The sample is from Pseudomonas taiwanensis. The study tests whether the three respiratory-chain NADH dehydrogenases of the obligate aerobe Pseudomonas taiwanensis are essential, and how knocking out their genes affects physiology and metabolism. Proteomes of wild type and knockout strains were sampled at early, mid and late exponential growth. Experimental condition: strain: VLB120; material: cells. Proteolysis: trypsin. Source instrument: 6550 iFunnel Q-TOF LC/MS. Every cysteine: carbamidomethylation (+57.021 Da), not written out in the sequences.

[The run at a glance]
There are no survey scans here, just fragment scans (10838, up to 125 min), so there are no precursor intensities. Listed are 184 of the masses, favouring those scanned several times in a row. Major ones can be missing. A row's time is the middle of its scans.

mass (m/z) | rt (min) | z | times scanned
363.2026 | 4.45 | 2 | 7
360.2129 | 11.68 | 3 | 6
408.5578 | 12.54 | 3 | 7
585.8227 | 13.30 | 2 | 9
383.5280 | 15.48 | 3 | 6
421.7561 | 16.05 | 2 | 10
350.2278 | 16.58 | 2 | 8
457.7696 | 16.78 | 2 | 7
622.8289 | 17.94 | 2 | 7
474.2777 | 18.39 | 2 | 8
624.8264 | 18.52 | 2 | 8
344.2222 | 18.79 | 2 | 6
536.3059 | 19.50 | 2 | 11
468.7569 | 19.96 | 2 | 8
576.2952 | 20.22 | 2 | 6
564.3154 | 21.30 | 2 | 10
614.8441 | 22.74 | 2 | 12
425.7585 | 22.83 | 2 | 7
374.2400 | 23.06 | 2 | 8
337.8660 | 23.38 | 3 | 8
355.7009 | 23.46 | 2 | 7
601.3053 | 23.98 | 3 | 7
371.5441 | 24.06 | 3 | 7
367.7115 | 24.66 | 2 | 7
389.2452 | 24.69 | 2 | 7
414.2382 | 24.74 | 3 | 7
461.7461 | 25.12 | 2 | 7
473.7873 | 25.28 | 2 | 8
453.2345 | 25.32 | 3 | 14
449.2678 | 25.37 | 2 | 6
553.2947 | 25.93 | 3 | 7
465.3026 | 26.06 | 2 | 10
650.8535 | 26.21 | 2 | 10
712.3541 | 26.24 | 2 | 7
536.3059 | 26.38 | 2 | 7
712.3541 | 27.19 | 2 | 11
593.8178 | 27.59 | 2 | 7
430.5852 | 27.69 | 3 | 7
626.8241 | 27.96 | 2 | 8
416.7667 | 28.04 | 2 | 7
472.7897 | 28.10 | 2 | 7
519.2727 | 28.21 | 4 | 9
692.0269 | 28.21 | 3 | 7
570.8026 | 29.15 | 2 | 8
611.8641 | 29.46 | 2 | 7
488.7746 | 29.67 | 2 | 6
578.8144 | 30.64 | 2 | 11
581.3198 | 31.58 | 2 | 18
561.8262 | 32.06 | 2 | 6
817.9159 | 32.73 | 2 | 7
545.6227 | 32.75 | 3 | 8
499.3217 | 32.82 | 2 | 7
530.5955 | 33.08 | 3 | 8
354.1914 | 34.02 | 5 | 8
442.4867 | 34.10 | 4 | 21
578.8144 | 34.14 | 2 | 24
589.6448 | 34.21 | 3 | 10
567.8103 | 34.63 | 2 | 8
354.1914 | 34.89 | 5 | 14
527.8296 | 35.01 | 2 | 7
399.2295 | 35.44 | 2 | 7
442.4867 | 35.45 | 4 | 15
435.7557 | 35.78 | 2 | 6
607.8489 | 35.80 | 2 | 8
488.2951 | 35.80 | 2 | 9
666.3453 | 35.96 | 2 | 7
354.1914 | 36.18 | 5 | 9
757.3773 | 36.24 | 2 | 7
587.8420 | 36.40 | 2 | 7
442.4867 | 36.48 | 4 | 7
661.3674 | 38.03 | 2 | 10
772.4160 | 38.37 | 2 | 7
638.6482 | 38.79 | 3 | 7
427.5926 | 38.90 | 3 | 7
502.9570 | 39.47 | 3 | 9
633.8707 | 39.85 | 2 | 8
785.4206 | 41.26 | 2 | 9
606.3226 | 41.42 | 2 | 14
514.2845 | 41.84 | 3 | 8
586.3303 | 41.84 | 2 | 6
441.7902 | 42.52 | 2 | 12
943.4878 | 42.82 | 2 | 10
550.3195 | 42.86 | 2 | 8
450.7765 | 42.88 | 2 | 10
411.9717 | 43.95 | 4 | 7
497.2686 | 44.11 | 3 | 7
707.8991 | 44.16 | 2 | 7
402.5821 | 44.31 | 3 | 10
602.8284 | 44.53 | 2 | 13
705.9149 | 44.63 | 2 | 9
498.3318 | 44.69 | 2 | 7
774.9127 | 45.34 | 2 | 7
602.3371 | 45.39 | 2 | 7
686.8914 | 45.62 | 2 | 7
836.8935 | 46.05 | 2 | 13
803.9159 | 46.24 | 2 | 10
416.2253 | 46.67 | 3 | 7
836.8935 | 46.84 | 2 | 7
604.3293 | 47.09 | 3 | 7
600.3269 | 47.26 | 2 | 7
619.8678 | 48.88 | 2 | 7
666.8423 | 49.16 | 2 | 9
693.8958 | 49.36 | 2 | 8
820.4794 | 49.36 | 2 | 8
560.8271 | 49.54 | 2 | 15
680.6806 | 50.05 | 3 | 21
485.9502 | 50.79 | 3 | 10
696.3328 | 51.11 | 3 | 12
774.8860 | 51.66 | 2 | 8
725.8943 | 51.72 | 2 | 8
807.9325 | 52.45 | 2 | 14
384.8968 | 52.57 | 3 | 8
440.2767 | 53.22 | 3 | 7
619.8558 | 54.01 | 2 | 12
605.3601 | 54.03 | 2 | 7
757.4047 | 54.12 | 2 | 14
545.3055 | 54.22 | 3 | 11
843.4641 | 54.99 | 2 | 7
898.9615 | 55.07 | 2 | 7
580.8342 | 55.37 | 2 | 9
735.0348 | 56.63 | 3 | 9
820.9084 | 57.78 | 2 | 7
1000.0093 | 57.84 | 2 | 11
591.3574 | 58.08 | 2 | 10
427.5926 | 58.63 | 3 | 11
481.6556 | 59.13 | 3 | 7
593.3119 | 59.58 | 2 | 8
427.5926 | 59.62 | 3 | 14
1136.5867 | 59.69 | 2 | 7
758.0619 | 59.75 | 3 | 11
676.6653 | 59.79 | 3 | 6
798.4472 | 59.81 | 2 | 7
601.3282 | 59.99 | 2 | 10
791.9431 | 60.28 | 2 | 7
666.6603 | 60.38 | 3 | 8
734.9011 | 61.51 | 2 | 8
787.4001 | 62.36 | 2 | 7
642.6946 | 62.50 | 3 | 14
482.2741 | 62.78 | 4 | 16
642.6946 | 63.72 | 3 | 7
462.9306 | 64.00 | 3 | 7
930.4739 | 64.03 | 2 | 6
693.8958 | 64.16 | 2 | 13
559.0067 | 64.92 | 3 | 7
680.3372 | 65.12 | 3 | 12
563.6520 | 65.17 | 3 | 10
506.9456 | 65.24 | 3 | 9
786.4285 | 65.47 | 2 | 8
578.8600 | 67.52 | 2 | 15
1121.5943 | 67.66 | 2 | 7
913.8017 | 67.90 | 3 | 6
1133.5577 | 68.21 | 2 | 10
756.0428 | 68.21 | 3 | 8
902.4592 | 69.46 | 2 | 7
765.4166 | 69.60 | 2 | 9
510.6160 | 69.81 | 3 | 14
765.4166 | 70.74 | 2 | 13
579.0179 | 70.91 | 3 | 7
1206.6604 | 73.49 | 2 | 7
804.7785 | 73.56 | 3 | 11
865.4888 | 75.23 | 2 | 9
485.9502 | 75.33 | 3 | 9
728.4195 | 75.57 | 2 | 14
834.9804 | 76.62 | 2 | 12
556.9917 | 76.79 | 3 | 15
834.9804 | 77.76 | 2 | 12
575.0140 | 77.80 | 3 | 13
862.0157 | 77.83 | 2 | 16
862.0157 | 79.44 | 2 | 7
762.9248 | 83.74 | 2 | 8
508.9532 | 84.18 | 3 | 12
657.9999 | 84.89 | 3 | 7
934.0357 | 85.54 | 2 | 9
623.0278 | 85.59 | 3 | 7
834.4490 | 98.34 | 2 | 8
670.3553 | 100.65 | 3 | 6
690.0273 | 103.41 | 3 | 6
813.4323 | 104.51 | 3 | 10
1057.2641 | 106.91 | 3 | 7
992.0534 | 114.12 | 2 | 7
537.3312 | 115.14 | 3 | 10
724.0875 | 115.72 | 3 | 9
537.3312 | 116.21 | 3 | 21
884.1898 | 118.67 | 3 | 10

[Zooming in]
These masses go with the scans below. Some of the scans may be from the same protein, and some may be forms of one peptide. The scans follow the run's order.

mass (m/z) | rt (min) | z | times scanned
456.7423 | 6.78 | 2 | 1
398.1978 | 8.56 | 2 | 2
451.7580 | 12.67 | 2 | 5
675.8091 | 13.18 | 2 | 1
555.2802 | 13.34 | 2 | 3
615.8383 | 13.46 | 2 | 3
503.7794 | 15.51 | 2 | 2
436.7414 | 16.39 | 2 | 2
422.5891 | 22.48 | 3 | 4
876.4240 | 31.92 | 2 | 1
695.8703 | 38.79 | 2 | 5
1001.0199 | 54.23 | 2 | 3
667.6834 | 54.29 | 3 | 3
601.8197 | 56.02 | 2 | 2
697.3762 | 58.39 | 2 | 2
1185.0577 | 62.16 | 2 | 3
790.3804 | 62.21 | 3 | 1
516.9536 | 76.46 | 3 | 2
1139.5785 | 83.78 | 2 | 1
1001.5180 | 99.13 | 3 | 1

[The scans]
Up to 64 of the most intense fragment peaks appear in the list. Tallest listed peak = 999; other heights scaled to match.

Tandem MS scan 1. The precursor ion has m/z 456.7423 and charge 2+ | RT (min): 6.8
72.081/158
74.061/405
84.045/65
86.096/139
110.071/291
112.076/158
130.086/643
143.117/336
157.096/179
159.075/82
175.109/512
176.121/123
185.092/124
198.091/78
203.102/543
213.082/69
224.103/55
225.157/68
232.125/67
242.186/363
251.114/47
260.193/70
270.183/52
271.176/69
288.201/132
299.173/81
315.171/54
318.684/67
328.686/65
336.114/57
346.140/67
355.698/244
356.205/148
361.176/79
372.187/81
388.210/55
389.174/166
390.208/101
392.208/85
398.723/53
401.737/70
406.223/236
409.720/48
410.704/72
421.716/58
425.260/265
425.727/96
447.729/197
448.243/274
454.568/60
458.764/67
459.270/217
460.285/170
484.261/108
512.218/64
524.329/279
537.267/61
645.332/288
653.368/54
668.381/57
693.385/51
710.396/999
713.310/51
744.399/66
What each peak is: y2 288.201 | y3 425.260 | y4 524.329 | y5 653.368 | y6 710.396 | y6++ 355.698 | y7++ 406.223 | b2 203.102 | b4 389.174 | y2-NH3 271.176 | b2-H2O 185.092 | a1 74.061 | a2 175.109 | a3 232.125 | precursor-NH3++ 448.243 | internal TG 159.075 | V immonium 72.081 | E-H2O immonium 84.045 | L/I immonium 86.096 | H immonium 110.071
Likeliest peptide: TTGEVHLR - 90%

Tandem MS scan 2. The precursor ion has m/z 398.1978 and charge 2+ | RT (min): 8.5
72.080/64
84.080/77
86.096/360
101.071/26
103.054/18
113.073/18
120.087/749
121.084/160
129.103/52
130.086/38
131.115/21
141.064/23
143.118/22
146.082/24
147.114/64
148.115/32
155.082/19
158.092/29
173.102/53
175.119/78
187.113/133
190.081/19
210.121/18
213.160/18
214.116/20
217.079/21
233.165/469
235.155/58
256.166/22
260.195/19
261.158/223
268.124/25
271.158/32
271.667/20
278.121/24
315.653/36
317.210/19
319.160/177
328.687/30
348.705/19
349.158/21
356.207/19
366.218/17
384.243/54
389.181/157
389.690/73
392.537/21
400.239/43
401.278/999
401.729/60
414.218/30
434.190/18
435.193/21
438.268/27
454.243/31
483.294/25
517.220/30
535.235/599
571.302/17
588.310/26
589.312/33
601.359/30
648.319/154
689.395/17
What each peak is: y1 147.114 | y3 319.160 | y4 434.190 | y5 535.235 | y5++ 268.124 | y6 648.319 | b2 261.158 | y1-H2O 129.103 | y1-NH3 130.086 | y5-H2O 517.220 | y6-H2O++ 315.653 | a2 233.165 | precursor-NH3++ 389.690 | K-NH3 immonium 84.080 | L/I immonium 86.096
Likeliest peptide: FLTDGDK - 85%

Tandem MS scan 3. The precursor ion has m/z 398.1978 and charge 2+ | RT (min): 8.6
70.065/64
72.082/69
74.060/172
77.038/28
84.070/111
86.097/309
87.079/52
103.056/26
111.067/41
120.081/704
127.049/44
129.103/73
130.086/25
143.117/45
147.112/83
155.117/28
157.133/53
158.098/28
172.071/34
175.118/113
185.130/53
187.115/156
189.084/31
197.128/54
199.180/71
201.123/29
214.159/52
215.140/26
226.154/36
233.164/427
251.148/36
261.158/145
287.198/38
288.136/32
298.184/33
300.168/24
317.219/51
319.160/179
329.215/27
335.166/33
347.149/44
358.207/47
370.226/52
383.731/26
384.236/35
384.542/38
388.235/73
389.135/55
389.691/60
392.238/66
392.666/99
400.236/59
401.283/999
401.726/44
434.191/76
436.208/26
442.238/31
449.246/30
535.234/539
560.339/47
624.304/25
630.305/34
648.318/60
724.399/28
Same precursor as scan 2 and at about the same time. The peaks in common include that scan's b2, y1, y3, y4, y5 and y6.
What each peak is: y1 147.112 | y3 319.160 | y4 434.191 | y5 535.234 | y6 648.318 | b2 261.158 | y1-H2O 129.103 | y1-NH3 130.086 | y6-H2O 630.305 | a2 233.164 | internal LT-H2O 197.128 | internal LT 215.140 | T immonium 74.060 | L/I immonium 86.097 | F immonium 120.081
Likeliest peptide: FLTDGDK - 90%

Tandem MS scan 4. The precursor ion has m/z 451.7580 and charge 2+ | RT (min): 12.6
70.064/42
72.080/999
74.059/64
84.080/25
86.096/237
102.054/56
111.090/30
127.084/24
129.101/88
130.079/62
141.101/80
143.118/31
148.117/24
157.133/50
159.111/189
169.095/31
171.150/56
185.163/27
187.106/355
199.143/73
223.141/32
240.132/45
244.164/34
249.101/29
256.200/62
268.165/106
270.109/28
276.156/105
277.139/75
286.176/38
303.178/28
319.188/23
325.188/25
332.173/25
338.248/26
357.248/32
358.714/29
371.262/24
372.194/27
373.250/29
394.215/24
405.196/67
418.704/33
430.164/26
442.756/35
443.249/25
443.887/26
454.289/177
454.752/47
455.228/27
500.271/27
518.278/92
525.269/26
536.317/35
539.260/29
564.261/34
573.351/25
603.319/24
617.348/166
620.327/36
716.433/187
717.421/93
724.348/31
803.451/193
What each peak is: y2 276.156 | y3 405.196 | y4 518.278 | y5 617.348 | y6 716.433 | y6++ 358.714 | y7 803.451 | b2 187.106 | b3 286.176 | y1-H2O 129.101 | y4-H2O 500.271 | b2-H2O 169.095 | b3-H2O 268.165 | a2 159.111 | precursor-H2O++ 442.756 | precursor-NH3++ 443.249 | internal VV-CO 171.150 | internal VV 199.143 | V immonium 72.080 | K-NH3 immonium 84.080 | L/I immonium 86.096 | E immonium 102.054
Likeliest peptide: VSVVLEEK - 50%; else VSVVIEEK - 50%
These differ only by I and L, which have the same mass.

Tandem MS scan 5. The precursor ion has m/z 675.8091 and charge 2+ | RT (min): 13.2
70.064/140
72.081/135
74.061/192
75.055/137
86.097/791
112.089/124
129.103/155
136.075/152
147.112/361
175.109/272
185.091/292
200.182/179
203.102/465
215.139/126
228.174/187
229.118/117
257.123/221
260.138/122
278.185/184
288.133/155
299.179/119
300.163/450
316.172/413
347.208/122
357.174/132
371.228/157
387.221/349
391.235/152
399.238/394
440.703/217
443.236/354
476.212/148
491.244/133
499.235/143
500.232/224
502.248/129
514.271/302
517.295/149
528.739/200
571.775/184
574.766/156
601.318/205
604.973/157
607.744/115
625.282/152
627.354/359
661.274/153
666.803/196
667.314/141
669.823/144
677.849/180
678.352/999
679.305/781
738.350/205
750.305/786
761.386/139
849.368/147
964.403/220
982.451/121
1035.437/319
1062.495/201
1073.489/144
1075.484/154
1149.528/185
What each peak is: y1 147.112 | y7 750.305 | y8 849.368 | y9 964.403 | y10 1035.437 | y11++ 574.766 | y12++ 625.282 | b2 203.102 | b4 387.221 | b5 502.248 | b6 601.318 | y1-H2O 129.103 | b2-H2O 185.091 | a1 74.061 | a2 175.109 | precursor-H2O++ 666.803 | internal ADVA 357.174 | V immonium 72.081 | L/I immonium 86.097
Likeliest peptide: TTLADVAGCDEAK - 99%

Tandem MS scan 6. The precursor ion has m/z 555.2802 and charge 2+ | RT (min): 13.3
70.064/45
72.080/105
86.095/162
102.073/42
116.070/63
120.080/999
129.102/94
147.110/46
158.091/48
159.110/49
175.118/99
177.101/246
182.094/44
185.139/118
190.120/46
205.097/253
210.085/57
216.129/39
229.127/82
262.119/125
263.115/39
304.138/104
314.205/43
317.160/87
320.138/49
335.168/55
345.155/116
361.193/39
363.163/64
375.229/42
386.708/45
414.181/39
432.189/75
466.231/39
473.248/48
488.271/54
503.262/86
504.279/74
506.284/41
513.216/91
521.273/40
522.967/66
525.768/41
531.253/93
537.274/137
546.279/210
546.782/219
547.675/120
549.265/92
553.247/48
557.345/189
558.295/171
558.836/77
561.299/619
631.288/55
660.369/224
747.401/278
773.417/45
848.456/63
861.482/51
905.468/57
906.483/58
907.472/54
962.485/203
What each peak is: y1 175.118 | y4 504.279 | y5 561.299 | y6 660.369 | y7 747.401 | y8 848.456 | y9 905.468 | y10 962.485 | b2 205.097 | b3 262.119 | b4 363.163 | b6 549.265 | y1-NH3 158.091 | b4-H2O 345.155 | b5-H2O 432.189 | b6-H2O 531.253 | a2 177.101 | a4 335.168 | a6 521.273 | precursor-H2O++ 546.279 | V immonium 72.080 | L/I immonium 86.095 | F immonium 120.080 | precursor-H2O++ iso1 546.782
Likeliest peptide: FGGTSVGSIER - 99%

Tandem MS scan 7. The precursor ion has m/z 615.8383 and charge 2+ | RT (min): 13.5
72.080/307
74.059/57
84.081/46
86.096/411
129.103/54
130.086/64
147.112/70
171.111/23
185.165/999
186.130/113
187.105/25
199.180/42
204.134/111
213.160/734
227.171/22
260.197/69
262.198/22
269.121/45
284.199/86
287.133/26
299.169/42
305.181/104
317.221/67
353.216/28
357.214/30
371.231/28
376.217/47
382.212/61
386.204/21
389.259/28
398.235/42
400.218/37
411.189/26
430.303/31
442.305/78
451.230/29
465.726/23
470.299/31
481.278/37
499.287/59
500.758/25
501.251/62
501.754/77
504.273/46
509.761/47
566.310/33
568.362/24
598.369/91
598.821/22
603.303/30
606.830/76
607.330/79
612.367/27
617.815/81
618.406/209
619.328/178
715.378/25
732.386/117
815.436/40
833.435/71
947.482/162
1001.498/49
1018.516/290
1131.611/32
What each peak is: y1 147.112 | y2 204.134 | y3 305.181 | y4 376.217 | y5 504.273 | y7 732.386 | y8 833.435 | y9 947.482 | y10 1018.516 | y10++ 509.761 | y11 1131.611 | y11++ 566.310 | b2 213.160 | b3 284.199 | b4 398.235 | b5 499.287 | b6 612.367 | y1-H2O 129.103 | y1-NH3 130.086 | y2-NH3 187.105 | y8-H2O 815.436 | y9-NH3++ 465.726 | y10-NH3 1001.498 | y10-H2O++ 500.758 | y10-NH3++ 501.251 | b5-H2O 481.278 | a2 185.165 | precursor-H2O++ 606.830 | precursor-NH3++ 607.330 | internal ANT-H2O 269.121 | internal ANT 287.133 | internal LAN 299.169 | internal LANT 400.218 | V immonium 72.080 | T immonium 74.059 | K-NH3 immonium 84.081 | L/I immonium 86.096 | y10-NH3++ iso1 501.754
Likeliest peptide: VLANTLDQATGK - 99%

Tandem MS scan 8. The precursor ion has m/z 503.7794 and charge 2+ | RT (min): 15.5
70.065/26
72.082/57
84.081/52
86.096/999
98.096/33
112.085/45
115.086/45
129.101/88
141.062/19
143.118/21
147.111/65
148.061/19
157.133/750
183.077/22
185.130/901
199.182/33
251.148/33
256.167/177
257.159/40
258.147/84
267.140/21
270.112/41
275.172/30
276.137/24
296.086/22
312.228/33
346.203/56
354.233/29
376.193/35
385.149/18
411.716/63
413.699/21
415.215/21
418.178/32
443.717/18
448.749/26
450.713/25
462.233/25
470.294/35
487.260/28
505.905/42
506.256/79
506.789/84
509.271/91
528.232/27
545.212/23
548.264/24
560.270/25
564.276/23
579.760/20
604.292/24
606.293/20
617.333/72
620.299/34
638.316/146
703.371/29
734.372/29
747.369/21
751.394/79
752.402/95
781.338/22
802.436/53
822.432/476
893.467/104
What each peak is: y1 147.111 | y2 275.172 | y3 346.203 | y4 509.271 | y5 638.316 | y6 751.394 | y7 822.432 | y7++ 411.716 | y8 893.467 | b2 185.130 | b3 256.167 | y1-H2O 129.101 | y2-H2O 257.159 | y2-NH3 258.147 | y5-H2O 620.299 | y6-NH3 734.372 | a2 157.133 | K-NH3 immonium 84.081 | L/I immonium 86.096
Likeliest peptide: LAALEYAQK - 99%

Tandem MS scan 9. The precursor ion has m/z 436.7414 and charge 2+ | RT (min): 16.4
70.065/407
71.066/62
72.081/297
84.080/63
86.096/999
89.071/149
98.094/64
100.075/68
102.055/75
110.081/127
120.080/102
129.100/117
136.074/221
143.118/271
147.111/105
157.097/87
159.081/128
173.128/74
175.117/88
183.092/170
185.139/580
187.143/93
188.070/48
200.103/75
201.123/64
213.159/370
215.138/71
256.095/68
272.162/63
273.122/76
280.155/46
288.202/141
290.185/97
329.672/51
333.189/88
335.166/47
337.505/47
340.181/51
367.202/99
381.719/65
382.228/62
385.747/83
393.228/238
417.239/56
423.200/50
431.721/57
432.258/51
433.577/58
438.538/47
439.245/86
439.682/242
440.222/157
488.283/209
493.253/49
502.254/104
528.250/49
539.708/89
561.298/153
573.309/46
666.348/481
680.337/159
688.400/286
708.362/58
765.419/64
What each peak is: y1 175.117 | y2 288.202 | y3 417.239 | y4 488.283 | y6 688.400 | y7++ 393.228 | b4-H2O 367.202 | a2 157.097 | internal SLA 272.162 | P immonium 70.065 | L/I immonium 86.096 | E immonium 102.055
Likeliest peptide: SPSLAELR - 85%

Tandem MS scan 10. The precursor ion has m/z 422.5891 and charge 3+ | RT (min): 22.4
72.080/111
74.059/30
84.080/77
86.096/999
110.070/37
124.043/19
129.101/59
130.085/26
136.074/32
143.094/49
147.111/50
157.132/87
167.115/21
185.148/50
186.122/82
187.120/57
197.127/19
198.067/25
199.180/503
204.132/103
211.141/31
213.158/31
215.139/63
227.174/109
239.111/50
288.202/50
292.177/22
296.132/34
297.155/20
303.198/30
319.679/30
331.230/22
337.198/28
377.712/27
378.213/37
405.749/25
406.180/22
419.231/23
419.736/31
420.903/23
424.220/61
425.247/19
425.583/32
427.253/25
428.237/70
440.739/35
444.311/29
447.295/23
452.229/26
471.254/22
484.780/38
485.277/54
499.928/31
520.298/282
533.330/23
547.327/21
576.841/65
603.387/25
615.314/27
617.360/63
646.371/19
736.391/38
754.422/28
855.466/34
What each peak is: y1 147.111 | y1++ 74.059 | y2 204.132 | y3 303.198 | y7 617.360 | y8 754.422 | y8++ 377.712 | y9 855.466 | y9++ 428.237 | y10++ 484.780 | y11++ 520.298 | y12++ 576.841 | b2 227.174 | y1-H2O 129.101 | y1-NH3 130.085 | y2-H2O 186.122 | y9-H2O++ 419.231 | a2 199.180 | internal IT-H2O 197.127 | internal IT 215.139 | internal TH 239.111 | internal THG 296.132 | V immonium 72.080 | K-NH3 immonium 84.080 | L/I immonium 86.096 | H immonium 110.070
Likeliest peptide: LLAITHGVSAVGK - 99%

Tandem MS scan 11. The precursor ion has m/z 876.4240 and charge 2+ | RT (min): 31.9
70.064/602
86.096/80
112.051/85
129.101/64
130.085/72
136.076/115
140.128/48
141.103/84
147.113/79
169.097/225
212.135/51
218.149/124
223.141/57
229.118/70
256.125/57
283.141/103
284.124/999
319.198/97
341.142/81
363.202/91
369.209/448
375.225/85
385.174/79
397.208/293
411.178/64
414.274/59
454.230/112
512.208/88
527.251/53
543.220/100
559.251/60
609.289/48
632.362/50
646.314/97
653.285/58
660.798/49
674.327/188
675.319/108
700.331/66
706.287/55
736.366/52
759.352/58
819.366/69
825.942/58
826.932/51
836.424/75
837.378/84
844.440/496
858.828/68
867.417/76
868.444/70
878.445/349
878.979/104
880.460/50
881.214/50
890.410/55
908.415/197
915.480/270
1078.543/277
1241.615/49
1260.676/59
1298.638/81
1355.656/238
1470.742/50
What each peak is: y1 147.113 | y2 218.149 | y3 319.198 | y6 632.362 | y8 844.440 | y9 915.480 | y10 1078.543 | y11 1241.615 | y12 1298.638 | y13 1355.656 | b2 169.097 | b3 284.124 | b4 397.208 | b5 454.230 | b8 837.378 | b9 908.415 | y1-H2O 129.101 | y1-NH3 130.085 | y4-H2O 414.274 | b8-H2O 819.366 | b9-H2O 890.410 | a2 141.103 | precursor-H2O++ 867.417 | internal DI 229.118 | P immonium 70.064 | L/I immonium 86.096 | Y immonium 136.076
Likeliest peptide: PADIGGYYAPDAELTAK - 99%

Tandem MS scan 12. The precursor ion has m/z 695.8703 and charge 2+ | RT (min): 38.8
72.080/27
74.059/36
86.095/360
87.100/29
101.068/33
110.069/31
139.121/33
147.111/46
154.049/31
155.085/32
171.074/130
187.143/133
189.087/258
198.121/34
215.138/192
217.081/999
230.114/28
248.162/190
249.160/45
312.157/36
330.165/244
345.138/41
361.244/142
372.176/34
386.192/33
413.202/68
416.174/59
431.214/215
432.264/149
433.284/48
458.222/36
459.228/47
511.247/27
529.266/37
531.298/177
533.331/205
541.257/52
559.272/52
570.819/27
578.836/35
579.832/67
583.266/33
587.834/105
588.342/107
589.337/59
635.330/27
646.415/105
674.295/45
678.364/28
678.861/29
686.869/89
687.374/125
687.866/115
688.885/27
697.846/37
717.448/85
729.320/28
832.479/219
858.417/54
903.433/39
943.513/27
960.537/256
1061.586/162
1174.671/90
What each peak is: -
Likeliest peptide: no confident match

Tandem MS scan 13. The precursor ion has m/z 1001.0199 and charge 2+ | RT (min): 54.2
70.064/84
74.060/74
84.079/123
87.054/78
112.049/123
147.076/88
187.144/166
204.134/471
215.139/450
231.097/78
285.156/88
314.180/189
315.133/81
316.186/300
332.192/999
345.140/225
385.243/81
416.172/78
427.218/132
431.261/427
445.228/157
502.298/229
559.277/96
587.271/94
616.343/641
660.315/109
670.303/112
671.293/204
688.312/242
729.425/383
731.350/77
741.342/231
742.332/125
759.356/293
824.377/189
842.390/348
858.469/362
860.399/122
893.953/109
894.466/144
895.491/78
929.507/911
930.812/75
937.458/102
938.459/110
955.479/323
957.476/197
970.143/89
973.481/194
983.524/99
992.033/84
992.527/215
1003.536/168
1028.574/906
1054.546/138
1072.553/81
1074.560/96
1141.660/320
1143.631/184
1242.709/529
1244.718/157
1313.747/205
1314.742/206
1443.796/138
What each peak is: y2 204.134 | y3 332.192 | y4 431.261 | y5 502.298 | y6 616.343 | y7 729.425 | y8 858.469 | y9 929.507 | y10 1028.574 | y11 1141.660 | y12 1242.709 | y13 1313.747 | y17++ 893.953 | b2 215.139 | b3 316.186 | b4 445.228 | b5 559.277 | b6 688.312 | b7 759.356 | b8 860.399 | b9 973.481 | b10 1072.553 | b4-H2O 427.218 | b6-H2O 670.303 | b6-NH3 671.293 | b7-H2O 741.342 | b7-NH3 742.332 | b8-H2O 842.390 | b9-H2O 955.479 | b10-H2O 1054.546 | a1 74.060 | a2 187.144 | precursor-H2O++ 992.033 | precursor-NH3++ 992.527 | internal TE 231.097 | internal NAV 285.156 | internal NEA 315.133 | internal TEN 345.140 | internal ATIV 385.243 | K-NH3 immonium 84.079 | y13 iso1 1314.742
Likeliest peptide: TLTENEATIVAELNAVQGK - 99%

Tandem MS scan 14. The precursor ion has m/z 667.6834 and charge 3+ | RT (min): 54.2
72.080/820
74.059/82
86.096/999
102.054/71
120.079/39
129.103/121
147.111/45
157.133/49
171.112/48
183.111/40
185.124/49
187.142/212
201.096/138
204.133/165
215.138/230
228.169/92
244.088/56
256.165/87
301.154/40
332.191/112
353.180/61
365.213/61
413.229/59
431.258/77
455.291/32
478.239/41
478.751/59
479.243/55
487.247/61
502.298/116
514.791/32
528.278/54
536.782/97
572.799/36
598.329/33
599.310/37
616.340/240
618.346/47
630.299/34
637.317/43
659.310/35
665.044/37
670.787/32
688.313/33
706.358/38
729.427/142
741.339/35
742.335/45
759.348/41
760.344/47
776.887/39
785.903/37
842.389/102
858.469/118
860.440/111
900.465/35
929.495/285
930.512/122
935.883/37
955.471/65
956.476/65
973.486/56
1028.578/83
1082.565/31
Same neutral mass as scan 13, in a different charge state and at about the same time. Recurring here: that scan's y3, y4, y5, y6, y7, y8, y9 and y10.
What each peak is: y1 147.111 | y1++ 74.059 | y2 204.133 | y3 332.191 | y4 431.258 | y5 502.298 | y6 616.340 | y7 729.427 | y7++ 365.213 | y8 858.469 | y9 929.495 | y10 1028.578 | y10++ 514.791 | b2 215.138 | b6 688.313 | b7 759.348 | b9 973.486 | y1-H2O 129.103 | y6-NH3 599.310 | b7-H2O 741.339 | b7-NH3 742.335 | b8-H2O 842.389 | b9-H2O 955.471 | b9-NH3 956.476 | a2 187.142 | internal VA 171.112 | V immonium 72.080 | L/I immonium 86.096 | E immonium 102.054
Likeliest peptide: TLTENEATIVAELNAVQGK - 99%

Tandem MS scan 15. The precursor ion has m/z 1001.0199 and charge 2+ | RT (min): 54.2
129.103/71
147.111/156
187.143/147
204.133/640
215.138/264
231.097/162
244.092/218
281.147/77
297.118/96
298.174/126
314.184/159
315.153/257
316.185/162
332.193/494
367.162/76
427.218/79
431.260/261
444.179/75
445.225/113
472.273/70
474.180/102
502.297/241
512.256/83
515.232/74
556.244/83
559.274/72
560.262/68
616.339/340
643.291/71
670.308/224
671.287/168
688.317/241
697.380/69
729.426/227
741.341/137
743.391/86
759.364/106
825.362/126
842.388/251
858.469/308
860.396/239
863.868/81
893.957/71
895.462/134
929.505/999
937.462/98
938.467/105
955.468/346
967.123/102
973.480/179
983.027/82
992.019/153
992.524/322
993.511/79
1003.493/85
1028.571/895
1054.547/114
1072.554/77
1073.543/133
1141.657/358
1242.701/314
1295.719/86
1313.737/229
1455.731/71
The same precursor as scan 13 and at about the same time. Shared peaks include that scan's y7, y8, y9, y10, y11, y12, y13 and y17++.
What each peak is: y1 147.111 | y2 204.133 | y3 332.193 | y4 431.260 | y5 502.297 | y6 616.339 | y7 729.426 | y8 858.469 | y9 929.505 | y10 1028.571 | y11 1141.657 | y12 1242.701 | y13 1313.737 | y17++ 893.957 | b2 215.138 | b3 316.185 | b4 445.225 | b5 559.274 | b6 688.317 | b8 860.396 | b9 973.480 | b10 1072.554 | y1-H2O 129.103 | y3-H2O 314.184 | y13-H2O 1295.719 | b3-H2O 298.174 | b4-H2O 427.218 | b6-H2O 670.308 | b6-NH3 671.287 | b7-H2O 741.341 | b8-H2O 842.388 | b9-H2O 955.468 | b10-H2O 1054.547 | a2 187.143 | precursor-H2O++ 992.019 | precursor-NH3++ 992.524 | internal TE 231.097 | internal EN 244.092 | internal TENE 474.180
Likeliest peptide: TLTENEATIVAELNAVQGK - 99%

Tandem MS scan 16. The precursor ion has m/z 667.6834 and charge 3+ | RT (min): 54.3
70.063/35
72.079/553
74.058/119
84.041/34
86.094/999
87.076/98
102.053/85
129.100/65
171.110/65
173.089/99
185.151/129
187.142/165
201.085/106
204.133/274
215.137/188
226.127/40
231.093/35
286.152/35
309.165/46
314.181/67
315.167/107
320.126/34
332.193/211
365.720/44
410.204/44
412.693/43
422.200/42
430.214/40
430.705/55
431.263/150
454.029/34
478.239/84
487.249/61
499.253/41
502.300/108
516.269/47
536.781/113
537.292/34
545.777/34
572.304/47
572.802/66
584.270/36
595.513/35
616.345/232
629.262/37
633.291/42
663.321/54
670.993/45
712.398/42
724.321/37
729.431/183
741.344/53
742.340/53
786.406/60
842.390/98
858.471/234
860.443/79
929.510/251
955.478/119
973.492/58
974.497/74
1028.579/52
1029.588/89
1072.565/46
The same precursor as scan 14 and at about the same time. The peaks in common include scan 14's y3, y4, y5, y6, y7, y8, y9 and y10.
What each peak is: y2 204.133 | y3 332.193 | y4 431.263 | y5 502.300 | y6 616.345 | y7 729.431 | y8 858.471 | y9 929.510 | y10 1028.579 | b2 215.137 | b9 973.492 | b10 1072.565 | y3-H2O 314.181 | y3-NH3 315.167 | y7-NH3 712.398 | b7-H2O 741.344 | b8-H2O 842.390 | b9-H2O 955.478 | a2 187.142 | V immonium 72.079 | L/I immonium 86.094
Likeliest peptide: TLTENEATIVAELNAVQGK - 99%

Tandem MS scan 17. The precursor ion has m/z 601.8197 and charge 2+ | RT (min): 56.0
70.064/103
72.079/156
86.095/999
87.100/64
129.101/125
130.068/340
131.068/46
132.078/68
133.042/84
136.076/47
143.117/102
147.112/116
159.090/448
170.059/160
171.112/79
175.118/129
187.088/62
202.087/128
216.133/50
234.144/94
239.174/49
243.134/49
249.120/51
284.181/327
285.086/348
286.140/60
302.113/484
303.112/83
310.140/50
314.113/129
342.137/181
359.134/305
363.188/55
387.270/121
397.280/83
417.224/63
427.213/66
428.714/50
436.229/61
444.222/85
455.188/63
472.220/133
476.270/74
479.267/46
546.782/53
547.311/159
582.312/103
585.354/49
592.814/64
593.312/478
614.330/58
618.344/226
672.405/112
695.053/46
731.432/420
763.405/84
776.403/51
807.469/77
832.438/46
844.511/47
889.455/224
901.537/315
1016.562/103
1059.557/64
What each peak is: y1 147.112 | y2 234.144 | y3 363.188 | y4 476.270 | y5 547.311 | y6 618.344 | y7 731.432 | y8 844.511 | y9 901.537 | y10 1016.562 | b2 302.113 | b3 359.134 | b4 472.220 | y1-H2O 129.101 | y2-H2O 216.133 | a4 444.222 | precursor-H2O++ 592.814 | precursor-NH3++ 593.312 | internal GI-CO 143.117 | internal GI 171.112 | internal LE 243.134 | internal DGI 286.140 | L/I immonium 86.095 | W immonium 159.090 | L/I immonium iso1 87.100
Likeliest peptide: WDGILAALESK - 99%

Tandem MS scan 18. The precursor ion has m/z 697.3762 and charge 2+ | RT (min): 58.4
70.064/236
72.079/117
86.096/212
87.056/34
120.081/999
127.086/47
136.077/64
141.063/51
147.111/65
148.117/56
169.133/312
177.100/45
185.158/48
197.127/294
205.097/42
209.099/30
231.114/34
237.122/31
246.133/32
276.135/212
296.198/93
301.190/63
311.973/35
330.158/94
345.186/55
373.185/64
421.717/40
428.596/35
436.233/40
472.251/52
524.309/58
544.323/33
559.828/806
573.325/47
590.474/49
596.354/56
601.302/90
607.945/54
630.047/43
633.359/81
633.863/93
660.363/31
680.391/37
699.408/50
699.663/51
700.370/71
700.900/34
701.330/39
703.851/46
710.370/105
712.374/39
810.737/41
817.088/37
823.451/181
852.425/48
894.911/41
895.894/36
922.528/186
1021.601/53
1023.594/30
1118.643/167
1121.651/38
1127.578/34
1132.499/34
What each peak is: y1 147.111 | y4 524.309 | y6 710.370 | y7 823.451 | y8 922.528 | y9 1021.601 | y10 1118.643 | y10++ 559.828 | y11++ 633.359 | b3 276.135 | b4 373.185 | b5 472.251 | internal PV-CO 169.133 | internal GF-CO 177.100 | internal PV 197.127 | internal GF 205.097 | internal PVV 296.198 | P immonium 70.064 | V immonium 72.079 | L/I immonium 86.096 | F immonium 120.081 | Y immonium 136.077 | y11++ iso1 633.863
Likeliest peptide: AGFPVVLDATYLK - 90%

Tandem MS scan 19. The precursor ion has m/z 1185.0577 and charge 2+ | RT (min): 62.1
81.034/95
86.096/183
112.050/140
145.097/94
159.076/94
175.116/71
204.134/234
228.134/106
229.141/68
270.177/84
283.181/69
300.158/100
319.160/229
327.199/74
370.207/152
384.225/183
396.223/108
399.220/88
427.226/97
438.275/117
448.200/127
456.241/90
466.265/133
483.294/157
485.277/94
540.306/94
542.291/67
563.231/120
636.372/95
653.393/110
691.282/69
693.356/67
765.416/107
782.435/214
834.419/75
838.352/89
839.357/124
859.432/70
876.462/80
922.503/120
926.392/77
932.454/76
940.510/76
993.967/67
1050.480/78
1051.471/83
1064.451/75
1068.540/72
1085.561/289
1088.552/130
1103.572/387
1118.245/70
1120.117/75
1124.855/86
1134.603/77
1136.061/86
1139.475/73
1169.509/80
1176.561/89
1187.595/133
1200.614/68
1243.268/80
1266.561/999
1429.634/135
What each peak is: y2 204.134 | y3 319.160 | y4 448.200 | y5 563.231 | y6 691.282 | y7 838.352 | y10 1169.509 | y11 1266.561 | y12 1429.634 | y19++ 1050.480 | b3 270.177 | b4 384.225 | b5 483.294 | b6 540.306 | b7 653.393 | b8 782.435 | b10 940.510 | b11 1103.572 | b12 1200.614 | b5-NH3 466.265 | b7-NH3 636.372 | b8-NH3 765.416 | b10-H2O 922.503 | b11-H2O 1085.561 | precursor-NH3++ 1176.561 | internal GT 159.076 | internal IN 228.134 | internal VIN 327.199 | internal VGLE 399.220 | L/I immonium 86.096
Likeliest peptide: GVINVGLEGTYPPFSFQDEN(+0.98)GK - 98%

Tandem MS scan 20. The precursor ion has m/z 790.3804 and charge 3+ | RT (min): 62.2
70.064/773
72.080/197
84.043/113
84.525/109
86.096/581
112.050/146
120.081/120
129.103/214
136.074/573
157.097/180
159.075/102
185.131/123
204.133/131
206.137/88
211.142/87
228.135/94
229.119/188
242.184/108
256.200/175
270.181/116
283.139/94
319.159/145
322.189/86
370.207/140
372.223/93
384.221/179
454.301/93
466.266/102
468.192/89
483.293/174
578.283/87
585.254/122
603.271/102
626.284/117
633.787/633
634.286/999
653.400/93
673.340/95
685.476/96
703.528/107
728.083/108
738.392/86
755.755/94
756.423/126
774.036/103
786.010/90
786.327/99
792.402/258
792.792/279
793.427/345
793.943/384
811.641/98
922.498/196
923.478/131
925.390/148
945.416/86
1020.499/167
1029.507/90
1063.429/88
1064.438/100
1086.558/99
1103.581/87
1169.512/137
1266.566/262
The same neutral mass as scan 19, in a different charge state and at about the same time. Shared peaks include scan 19's b4, b5, b7, b11, y2, y3, y10 and y11.
What each peak is: y2 204.133 | y3 319.159 | y8 925.390 | y10 1169.512 | y10++ 585.254 | y11 1266.566 | y11++ 633.787 | b2 157.097 | b3 270.181 | b4 384.221 | b5 483.293 | b7 653.400 | b11 1103.581 | b5-NH3 466.266 | b10-H2O 922.498 | b10-NH3 923.478 | b11-NH3 1086.558 | a2 129.103 | a3 242.184 | internal GT 159.075 | internal IN 228.135 | P immonium 70.064 | V immonium 72.080 | E-H2O immonium 84.043 | L/I immonium 86.096 | F immonium 120.081 | Y immonium 136.074
Likeliest peptide: GVINVGLEGTYPPFSFQDEN(+0.98)GK - 90%

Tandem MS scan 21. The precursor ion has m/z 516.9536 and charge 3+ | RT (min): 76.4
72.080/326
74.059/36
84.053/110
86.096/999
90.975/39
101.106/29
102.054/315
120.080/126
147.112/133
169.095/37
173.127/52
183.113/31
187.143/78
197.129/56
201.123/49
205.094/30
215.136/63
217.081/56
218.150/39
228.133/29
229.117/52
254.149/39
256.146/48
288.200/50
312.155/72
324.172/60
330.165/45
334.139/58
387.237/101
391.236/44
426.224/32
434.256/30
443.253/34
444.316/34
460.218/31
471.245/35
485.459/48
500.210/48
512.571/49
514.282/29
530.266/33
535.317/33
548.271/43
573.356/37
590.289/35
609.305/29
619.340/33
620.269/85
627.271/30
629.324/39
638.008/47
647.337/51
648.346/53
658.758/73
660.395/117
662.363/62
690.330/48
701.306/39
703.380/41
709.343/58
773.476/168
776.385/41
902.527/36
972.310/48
What each peak is: y1 147.112 | y1++ 74.059 | y2 218.150 | y4 444.316 | y5 573.356 | y6 660.395 | y7 773.476 | y7++ 387.237 | y8 902.527 | b2 215.136 | b5 548.271 | b6 647.337 | b7 776.385 | y2-NH3 201.123 | y8-NH3++ 443.253 | b2-H2O 197.129 | b3-H2O 254.149 | b5-H2O 530.266 | b6-H2O 629.324 | a2 187.143 | a6 619.340 | internal SE 217.081 | internal EV 229.117 | internal ELS-H2O 312.155 | internal ELS 330.165 | internal GFE 334.139 | internal EVEL 471.245 | V immonium 72.080 | L/I immonium 86.096 | K immonium 101.106 | E immonium 102.054 | F immonium 120.080
Likeliest peptide: LTGFEVELSELLAK - 99%

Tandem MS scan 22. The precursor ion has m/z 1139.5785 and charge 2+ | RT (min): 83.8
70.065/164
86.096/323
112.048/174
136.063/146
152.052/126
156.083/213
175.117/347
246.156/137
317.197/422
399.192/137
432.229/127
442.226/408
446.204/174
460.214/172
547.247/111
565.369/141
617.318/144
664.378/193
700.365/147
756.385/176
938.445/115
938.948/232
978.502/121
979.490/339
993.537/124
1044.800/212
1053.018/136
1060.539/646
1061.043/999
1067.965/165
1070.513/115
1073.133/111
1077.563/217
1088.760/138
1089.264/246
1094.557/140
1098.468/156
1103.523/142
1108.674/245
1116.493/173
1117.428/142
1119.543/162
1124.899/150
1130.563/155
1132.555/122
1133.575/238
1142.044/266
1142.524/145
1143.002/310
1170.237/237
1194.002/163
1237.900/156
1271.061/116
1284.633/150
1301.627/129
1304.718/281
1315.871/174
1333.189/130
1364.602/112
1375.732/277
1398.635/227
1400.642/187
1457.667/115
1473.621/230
What each peak is: y1 175.117 | y2 246.156 | y3 317.197 | y6 664.378 | y9 978.502 | y10 1077.563 | y12 1304.718 | y13 1375.732 | y21++ 1060.539 | b5 460.214 | b6 547.247 | precursor-H2O++ 1130.563 | internal PGFSG 446.204 | P immonium 70.065 | L/I immonium 86.096 | y21++ iso1 1061.043
Likeliest peptide: GTPGFSGADLANLVNEASLFAAR - 99%

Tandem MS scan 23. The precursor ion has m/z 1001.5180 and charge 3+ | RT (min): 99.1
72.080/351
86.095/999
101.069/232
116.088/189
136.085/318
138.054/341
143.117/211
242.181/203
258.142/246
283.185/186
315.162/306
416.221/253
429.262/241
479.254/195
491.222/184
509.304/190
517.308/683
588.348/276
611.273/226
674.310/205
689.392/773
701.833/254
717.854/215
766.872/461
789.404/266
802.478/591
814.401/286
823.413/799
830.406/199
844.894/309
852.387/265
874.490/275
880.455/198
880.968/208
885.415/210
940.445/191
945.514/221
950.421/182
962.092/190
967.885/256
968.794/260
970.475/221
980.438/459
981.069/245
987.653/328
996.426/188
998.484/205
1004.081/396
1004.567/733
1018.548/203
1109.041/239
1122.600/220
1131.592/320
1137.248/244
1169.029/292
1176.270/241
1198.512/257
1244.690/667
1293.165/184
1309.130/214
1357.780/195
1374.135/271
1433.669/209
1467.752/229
What each peak is: y5 517.308 | y6 588.348 | y7 689.392 | y8 802.478 | y11 1131.592 | y12 1244.690 | y13 1357.780 | b9 852.387 | b11 980.438 | b16 1433.669 | b17++ 766.872 | b18++ 823.413 | b18-H2O++ 814.401 | V immonium 72.080 | L/I immonium 86.095
Likeliest peptide: DHGEGGSLVGAPLAGDVLIIDDVITAGTAIR - 90%

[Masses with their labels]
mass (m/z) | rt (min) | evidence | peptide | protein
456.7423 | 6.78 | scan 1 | TTGEVHLR | rpmF
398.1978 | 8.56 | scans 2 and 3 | FLTDGDK | infC
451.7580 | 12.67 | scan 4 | VSVVLEEK (I or L uncertain) | Aspartokinase (A0ABR6VAS4)
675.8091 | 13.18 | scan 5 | TTLADVAGCDEAK | ftsH
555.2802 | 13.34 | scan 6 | FGGTSVGSIER | Aspartokinase (A0ABR6VAS4)
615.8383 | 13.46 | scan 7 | VLANTLDQATGK | Isocitrate dehydrogenase [NADP] (A0ABR6V1U4)
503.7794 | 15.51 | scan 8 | LAALEYAQK | tcyJ
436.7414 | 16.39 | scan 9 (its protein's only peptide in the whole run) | SPSLAELR | Uncharacterized protein (A0ABR6V8A2) (rests on one peptide)
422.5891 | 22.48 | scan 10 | LLAITHGVSAVGK | AAA family ATPase (A0ABR6VEB5)
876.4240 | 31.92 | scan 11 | PADIGGYYAPDAELTAK | Isocitrate dehydrogenase [NADP] (A0ABR6V1U4)
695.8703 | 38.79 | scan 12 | unknown | -
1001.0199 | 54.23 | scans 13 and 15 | TLTENEATIVAELNAVQGK | Isocitrate dehydrogenase [NADP] (A0ABR6V1U4)
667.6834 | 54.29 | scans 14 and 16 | TLTENEATIVAELNAVQGK | Isocitrate dehydrogenase [NADP] (A0ABR6V1U4)
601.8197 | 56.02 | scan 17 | WDGILAALESK | tcyJ
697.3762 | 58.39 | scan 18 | AGFPVVLDATYLK | AAA family ATPase (A0ABR6VEB5)
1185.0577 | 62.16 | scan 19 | GVINVGLEGTYPPFSFQDEN(+0.98)GK | tcyJ
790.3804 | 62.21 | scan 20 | GVINVGLEGTYPPFSFQDEN(+0.98)GK | tcyJ
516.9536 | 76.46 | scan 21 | LTGFEVELSELLAK | tcyJ
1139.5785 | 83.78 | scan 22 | GTPGFSGADLANLVNEASLFAAR | ftsH
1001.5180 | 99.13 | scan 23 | DHGEGGSLVGAPLAGDVLIIDDVITAGTAIR | pyrE

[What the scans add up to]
- Scans 4 and 6: 2 peptides of Aspartokinase (HU747_17720, A0ABR6VAS4). These scans cover residues 8-18 and 381-388 of its 411 residues.
- Scans 5 and 22: 2 peptides of ATP-dependent zinc metalloprotease FtsH (ftsH, A0ABR6V3F4). These scans cover residues 151-163 and 354-376 of its 634 residues.
- Scans 7, 11, 13, 14, 15 and 16: 3 peptides of Isocitrate dehydrogenase [NADP] (HU747_01525, A0ABR6V1U4). These scans cover residues 629-640 and 691-726 of its 741 residues.
- Scans 8, 17, 19, 20 and 21: 4 peptides of Cystine ABC transporter substrate-binding protein (tcyJ, A0ABR6V962). These scans cover residues 38-73, 86-96 and 198-206 of its 264 residues.
- Scans 10 and 18: 2 peptides of AAA family ATPase (HU747_24970, A0ABR6VEB5). These scans cover residues 337-349 and 413-425 of its 520 residues.